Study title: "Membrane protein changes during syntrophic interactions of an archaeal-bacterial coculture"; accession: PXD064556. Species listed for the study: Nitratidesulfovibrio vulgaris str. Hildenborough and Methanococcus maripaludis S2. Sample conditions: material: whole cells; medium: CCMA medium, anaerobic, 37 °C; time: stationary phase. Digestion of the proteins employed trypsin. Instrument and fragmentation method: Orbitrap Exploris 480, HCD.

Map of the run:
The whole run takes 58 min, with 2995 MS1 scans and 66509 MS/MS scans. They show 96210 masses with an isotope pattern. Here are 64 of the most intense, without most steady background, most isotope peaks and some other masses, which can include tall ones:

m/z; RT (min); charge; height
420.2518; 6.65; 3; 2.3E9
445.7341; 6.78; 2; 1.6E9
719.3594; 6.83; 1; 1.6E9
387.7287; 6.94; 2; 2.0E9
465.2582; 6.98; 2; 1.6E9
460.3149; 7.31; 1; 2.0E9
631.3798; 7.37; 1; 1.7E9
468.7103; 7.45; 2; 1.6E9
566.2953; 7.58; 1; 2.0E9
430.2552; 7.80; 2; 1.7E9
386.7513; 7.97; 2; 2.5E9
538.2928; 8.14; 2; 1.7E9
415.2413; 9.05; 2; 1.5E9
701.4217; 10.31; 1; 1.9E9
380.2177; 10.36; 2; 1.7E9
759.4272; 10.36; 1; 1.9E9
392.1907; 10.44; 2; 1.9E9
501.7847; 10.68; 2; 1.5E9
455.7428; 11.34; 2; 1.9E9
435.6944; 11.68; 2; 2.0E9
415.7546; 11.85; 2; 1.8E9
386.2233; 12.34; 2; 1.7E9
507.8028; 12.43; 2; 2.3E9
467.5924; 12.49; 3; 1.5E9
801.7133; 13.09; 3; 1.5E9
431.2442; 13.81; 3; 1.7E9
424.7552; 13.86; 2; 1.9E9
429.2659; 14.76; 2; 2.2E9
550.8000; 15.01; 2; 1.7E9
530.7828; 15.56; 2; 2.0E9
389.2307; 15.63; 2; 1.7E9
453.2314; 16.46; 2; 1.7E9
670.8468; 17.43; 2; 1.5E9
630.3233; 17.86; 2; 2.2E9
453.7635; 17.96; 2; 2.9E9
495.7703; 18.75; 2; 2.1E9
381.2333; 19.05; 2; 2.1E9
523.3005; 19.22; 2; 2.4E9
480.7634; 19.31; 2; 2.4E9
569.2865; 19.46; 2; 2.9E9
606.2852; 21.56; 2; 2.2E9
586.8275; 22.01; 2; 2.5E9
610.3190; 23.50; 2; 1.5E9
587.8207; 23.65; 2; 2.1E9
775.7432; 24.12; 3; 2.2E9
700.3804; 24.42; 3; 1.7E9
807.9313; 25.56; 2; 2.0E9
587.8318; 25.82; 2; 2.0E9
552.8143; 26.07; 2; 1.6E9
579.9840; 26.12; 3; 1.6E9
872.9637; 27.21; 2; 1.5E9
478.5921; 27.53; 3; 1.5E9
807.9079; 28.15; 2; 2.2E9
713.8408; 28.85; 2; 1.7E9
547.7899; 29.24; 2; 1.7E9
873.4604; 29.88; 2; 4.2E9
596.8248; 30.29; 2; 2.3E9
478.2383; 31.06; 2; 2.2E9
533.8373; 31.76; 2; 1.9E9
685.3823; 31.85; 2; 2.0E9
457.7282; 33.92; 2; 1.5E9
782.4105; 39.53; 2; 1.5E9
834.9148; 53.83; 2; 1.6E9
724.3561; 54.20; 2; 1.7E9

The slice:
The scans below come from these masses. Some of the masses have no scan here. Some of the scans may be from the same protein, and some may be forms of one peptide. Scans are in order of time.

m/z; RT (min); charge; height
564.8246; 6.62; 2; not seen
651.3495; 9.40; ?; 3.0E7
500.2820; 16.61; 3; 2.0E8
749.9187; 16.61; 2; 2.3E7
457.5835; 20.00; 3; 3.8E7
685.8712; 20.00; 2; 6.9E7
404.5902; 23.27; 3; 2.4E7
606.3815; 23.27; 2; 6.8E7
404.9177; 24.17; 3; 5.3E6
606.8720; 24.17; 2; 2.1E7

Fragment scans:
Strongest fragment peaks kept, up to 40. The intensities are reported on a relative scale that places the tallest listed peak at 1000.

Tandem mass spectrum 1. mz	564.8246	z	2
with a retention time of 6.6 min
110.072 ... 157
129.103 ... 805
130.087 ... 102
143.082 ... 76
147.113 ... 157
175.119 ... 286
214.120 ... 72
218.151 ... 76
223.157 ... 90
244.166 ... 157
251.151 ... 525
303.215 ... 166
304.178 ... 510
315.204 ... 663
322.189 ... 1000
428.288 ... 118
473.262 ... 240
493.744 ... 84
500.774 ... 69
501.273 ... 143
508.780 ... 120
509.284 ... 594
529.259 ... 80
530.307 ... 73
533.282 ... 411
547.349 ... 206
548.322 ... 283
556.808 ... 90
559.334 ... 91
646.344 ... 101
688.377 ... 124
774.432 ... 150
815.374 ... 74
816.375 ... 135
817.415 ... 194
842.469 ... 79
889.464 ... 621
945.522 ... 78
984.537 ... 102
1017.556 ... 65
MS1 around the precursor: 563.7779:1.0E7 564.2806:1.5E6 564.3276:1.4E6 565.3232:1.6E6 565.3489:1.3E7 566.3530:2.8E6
Annotation:
* 129.103 = y1-H2O+
* 130.087 = y1-NH3+
* 147.113 = y1+
* 218.151 = y2+
* 322.189 = y6++
* 842.469 = y8+
ID: GKTQAEKPAAK (less likely); alternatively AAARIERWR (less likely)
Different peptides fit this precursor.

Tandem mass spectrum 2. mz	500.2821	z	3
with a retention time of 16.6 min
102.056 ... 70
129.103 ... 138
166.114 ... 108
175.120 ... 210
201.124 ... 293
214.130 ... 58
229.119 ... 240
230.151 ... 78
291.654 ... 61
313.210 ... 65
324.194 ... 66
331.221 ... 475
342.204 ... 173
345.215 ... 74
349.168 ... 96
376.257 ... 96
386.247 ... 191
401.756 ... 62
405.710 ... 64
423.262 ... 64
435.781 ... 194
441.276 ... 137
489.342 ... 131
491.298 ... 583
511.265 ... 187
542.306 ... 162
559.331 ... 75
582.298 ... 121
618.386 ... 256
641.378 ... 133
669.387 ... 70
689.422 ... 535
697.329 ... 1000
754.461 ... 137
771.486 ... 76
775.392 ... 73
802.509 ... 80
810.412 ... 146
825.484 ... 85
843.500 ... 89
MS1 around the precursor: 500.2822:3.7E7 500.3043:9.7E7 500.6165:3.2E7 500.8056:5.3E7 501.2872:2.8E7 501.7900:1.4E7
Annotation:
* 102.056 = immonium E
* 129.103 = y1-H2O+
* 214.130 = b2+
* 230.151 = internal TK
* 291.654 = b6++
* 345.215 = y6++
* 349.168 = b7++
* 376.257 = y3+
* 401.756 = y7++
* 405.710 = b8++
* 489.342 = y4+
* 511.265 = b5+
* 582.298 = b6+
* 618.386 = y5+
* 689.422 = y6+
* 697.329 = b7+
* 802.509 = y7+
* 810.412 = b8+
ID: GRPAEADIAELTKK (almost certain)
Likely co-fragmented peptide: EVLVLDRR [z=2] - y1+ 175.120, b2+ 229.119, y2+ 331.221, b3+ 342.204, b4+ 441.276, y4+ 559.331, b6+ 669.387, y6+ 771.486, b7+ 825.484

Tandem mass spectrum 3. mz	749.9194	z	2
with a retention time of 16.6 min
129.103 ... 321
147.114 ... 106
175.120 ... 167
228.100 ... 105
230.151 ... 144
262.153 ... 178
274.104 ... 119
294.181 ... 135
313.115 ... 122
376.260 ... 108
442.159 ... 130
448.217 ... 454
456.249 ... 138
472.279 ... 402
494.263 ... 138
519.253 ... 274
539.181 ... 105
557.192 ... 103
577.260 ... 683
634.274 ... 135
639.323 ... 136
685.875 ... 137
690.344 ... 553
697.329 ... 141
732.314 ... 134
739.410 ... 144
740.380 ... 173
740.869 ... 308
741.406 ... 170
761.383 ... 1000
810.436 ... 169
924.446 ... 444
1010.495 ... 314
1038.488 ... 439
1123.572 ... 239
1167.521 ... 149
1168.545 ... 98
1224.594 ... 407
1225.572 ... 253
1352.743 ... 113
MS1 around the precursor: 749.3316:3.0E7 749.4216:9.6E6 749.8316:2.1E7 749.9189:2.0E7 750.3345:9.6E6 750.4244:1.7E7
Annotation:
* 129.103 = y1-H2O+
* 147.114 = y1+
* 376.260 = y3+
* 697.329 = b7+
* 741.406 = precursor-NH3++
* 1010.495 = b10+
* 1123.572 = b11+
* 1352.743 = b13+
ID: GRPAEADIAELTKK (highly likely)
Likely co-fragmented peptide: DGTGENYAIEGESR [z=2] - y1+ 175.120, y2+ 262.153, b3+ 274.104, y4+ 448.217, y5+ 577.260, y6+ 690.344, y7+ 761.383, y8+ 924.446, y9+ 1038.488

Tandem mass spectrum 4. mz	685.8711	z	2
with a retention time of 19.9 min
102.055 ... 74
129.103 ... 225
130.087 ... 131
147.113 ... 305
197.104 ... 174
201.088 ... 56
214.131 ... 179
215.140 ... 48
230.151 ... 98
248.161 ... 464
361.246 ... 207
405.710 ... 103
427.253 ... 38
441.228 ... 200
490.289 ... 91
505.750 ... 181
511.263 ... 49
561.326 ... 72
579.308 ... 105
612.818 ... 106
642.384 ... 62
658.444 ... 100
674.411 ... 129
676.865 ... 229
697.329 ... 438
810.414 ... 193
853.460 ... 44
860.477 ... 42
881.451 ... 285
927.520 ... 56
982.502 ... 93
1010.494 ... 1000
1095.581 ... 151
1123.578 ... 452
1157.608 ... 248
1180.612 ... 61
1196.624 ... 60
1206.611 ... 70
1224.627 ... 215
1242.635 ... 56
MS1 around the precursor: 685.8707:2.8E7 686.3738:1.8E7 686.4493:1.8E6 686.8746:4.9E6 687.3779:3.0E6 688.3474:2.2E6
Relative to scan 3, this peptide measures about 128.10 Da lighter. Shared peaks include scan 3's b7+, b10+, b11+ and y1+. Shifted by that mass: that scan's b13+ to 1224.627 (b12+ here), y3+ to 248.161 (y2+ here).
Annotation:
* 102.055 = immonium E
* 129.103 = y1-H2O+
* 130.087 = y1-NH3+
* 147.113 = y1+
* 197.104 = b2-NH3+
* 201.088 = internal AE
* 214.131 = b2+
* 215.140 = internal LT
* 230.151 = y2-H2O+
* 248.161 = y2+
* 361.246 = y3+
* 405.710 = b8++
* 441.228 = b9++
* 490.289 = y4+
* 505.750 = b10++
* 511.263 = b5+
* 561.326 = y5+
* 579.308 = y11++
* 612.818 = b12++
* 674.411 = y6+
* 676.865 = precursor-H2O++
* 697.329 = b7+
* 810.414 = b8+
* 853.460 = a9+
* 860.477 = y8+
* 881.451 = b9+
* 982.502 = a10+
* 1010.494 = b10+
* 1095.581 = a11+
* 1123.578 = b11+
* 1157.608 = y11+
* 1196.624 = a12+
* 1206.611 = b12-H2O+
* 1224.627 = b12+
ID: GRPAEADIAELTK (almost certain)

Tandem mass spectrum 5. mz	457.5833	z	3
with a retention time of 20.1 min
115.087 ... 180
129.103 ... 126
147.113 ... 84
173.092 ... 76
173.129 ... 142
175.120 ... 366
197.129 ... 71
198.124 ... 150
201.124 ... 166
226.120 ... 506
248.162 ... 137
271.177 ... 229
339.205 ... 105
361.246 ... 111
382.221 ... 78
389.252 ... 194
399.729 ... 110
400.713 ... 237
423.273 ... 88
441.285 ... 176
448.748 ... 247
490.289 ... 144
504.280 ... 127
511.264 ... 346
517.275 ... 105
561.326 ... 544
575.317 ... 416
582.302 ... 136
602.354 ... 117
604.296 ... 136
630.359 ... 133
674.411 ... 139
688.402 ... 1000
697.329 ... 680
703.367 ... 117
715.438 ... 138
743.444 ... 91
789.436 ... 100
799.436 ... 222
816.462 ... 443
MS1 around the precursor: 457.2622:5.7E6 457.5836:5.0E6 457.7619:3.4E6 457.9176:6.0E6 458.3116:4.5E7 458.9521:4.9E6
Same neutral mass as scan 4, at another charge and at about the same time. Recurring here: that scan's b5+, b7+, y1+, y2+, y3+, y4+, y5+ and y6+.
Annotation:
* 129.103 = y1-H2O+
* 147.113 = y1+
* 248.162 = y2+
* 361.246 = y3+
* 382.221 = b4+
* 490.289 = y4+
* 511.264 = b5+
* 561.326 = y5+
* 582.302 = b6+
* 674.411 = y6+
* 697.329 = b7+
* 789.436 = y7+
ID: GRPAEADIAELTK (almost certain)

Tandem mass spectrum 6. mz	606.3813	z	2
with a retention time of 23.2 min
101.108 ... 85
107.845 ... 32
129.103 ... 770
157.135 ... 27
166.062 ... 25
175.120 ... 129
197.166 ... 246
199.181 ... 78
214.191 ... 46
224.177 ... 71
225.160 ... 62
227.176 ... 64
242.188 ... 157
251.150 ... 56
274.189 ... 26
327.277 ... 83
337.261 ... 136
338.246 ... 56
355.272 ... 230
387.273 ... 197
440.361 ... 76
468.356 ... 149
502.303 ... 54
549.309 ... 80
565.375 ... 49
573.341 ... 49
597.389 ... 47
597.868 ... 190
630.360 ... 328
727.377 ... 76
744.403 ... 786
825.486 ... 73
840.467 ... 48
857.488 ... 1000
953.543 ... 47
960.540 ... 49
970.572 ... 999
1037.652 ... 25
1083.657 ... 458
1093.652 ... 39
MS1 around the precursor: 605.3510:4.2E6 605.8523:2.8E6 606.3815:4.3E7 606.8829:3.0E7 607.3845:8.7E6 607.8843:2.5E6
Annotation:
* 101.108 = a1+
* 175.120 = y1+
* 199.181 = internal LI-CO
* 214.191 = a2+
* 224.177 = b2-H2O+
* 225.160 = b2-NH3+
* 227.176 = internal LI
* 242.188 = b2+
* 274.189 = y2+
* 327.277 = a3+
* 337.261 = b3-H2O+
* 338.246 = b3-NH3+
* 355.272 = b3+
* 387.273 = y3+
* 440.361 = a4+
* 468.356 = b4+
* 502.303 = y4+
* 565.375 = b5-NH3+
* 573.341 = y5+
* 597.868 = precursor-NH3++
* 630.360 = y6+
* 727.377 = y7-NH3+
* 744.403 = y7+
* 825.486 = b8+
* 840.467 = y8-NH3+
* 857.488 = y8+
* 953.543 = y9-NH3+
* 970.572 = y9+
* 1083.657 = y10+
ID: KLILNGADIVR (almost certain)

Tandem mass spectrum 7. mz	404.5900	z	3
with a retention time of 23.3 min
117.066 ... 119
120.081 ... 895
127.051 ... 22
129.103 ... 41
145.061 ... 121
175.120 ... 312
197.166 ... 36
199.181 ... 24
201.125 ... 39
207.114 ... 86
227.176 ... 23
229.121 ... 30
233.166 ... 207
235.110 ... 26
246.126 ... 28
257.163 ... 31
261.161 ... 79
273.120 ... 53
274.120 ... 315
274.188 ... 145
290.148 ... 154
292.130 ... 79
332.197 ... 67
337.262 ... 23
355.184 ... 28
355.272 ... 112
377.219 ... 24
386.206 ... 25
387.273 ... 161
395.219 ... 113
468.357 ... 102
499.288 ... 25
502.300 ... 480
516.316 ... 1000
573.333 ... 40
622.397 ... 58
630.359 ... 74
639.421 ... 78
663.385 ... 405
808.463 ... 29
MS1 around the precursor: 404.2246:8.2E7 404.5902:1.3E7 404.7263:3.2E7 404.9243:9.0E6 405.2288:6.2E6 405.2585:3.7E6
The same neutral mass as scan 6, in a different charge state and at about the same time. The peaks in common include scan 6's b3+, b4+, y1+, y2+, y3+, y4+, y5+ and y6+.
Annotation:
* 175.120 = y1+
* 257.163 = y2-NH3+
* 274.188 = y2+
* 337.262 = b3-H2O+
* 355.272 = b3+
* 387.273 = y3+
* 468.357 = b4+
* 502.300 = y4+
* 573.333 = y5+
* 622.397 = b6-NH3+
* 630.359 = y6+
* 639.421 = b6+
* 808.463 = b8-NH3+
ID: KLILNGADIVR (almost certain)

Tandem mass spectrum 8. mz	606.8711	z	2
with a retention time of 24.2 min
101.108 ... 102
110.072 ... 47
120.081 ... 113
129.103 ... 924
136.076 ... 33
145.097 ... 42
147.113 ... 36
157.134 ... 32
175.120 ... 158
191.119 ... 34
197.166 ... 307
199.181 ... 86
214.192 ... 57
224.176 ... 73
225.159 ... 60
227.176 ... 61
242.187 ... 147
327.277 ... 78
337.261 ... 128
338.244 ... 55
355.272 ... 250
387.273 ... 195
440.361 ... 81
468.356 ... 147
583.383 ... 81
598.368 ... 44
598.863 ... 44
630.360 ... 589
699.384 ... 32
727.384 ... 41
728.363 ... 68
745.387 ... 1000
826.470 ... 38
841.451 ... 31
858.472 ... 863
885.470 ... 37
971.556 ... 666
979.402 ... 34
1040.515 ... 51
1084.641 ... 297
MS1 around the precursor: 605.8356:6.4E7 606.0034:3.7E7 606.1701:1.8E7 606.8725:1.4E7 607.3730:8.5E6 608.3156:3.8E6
Against scan 7, the neutral mass is about 0.98 Da heavier. Recurring here: that scan's b3+, b4+, y1+, y3+ and y6+.
Annotation:
* 101.108 = a1+
* 175.120 = y1+
* 199.181 = internal LI-CO
* 214.192 = a2+
* 224.176 = b2-H2O+
* 225.159 = b2-NH3+
* 227.176 = internal LI
* 242.187 = b2+
* 327.277 = a3+
* 337.261 = b3-H2O+
* 338.244 = b3-NH3+
* 355.272 = b3+
* 387.273 = y3+
* 440.361 = a4+
* 468.356 = b4+
* 583.383 = b5+
* 630.360 = y6+
* 728.363 = y7-NH3+
* 745.387 = y7+
* 826.470 = b8+
* 841.451 = y8-NH3+
* 858.472 = y8+
* 971.556 = y9+
* 1084.641 = y10+
ID: KLILN[Deamidated]GADIVR (almost certain)

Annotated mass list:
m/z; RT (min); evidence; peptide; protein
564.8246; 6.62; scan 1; GKTQAEKPAAK (only a guess); Phosphoenolpyruvate synthase (Q72B07), if the peptide is right
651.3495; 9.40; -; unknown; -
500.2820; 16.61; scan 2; GRPAEADIAELTKK; Phosphoenolpyruvate synthase (Q72B07)
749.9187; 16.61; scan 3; GRPAEADIAELTKK; Phosphoenolpyruvate synthase (Q72B07)
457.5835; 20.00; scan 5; GRPAEADIAELTK; Phosphoenolpyruvate synthase (Q72B07)
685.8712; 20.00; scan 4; GRPAEADIAELTK; Phosphoenolpyruvate synthase (Q72B07)
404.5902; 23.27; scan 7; KLILNGADIVR; Phosphoenolpyruvate synthase (Q72B07)
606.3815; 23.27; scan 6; KLILNGADIVR; Phosphoenolpyruvate synthase (Q72B07)
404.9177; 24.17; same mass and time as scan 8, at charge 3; KLILN[Deamidated]GADIVR; Phosphoenolpyruvate synthase (Q72B07)
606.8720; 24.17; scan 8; KLILN[Deamidated]GADIVR; Phosphoenolpyruvate synthase (Q72B07)

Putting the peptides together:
- Scans 2, 3, 4, 5, 6, 7 and 8: 3 peptides of Phosphoenolpyruvate synthase (DVU_1833, Q72B07, Nitratidesulfovibrio vulgaris). These scans cover residues 13-36 of its 1191 residues. Scan 1 may belong here too.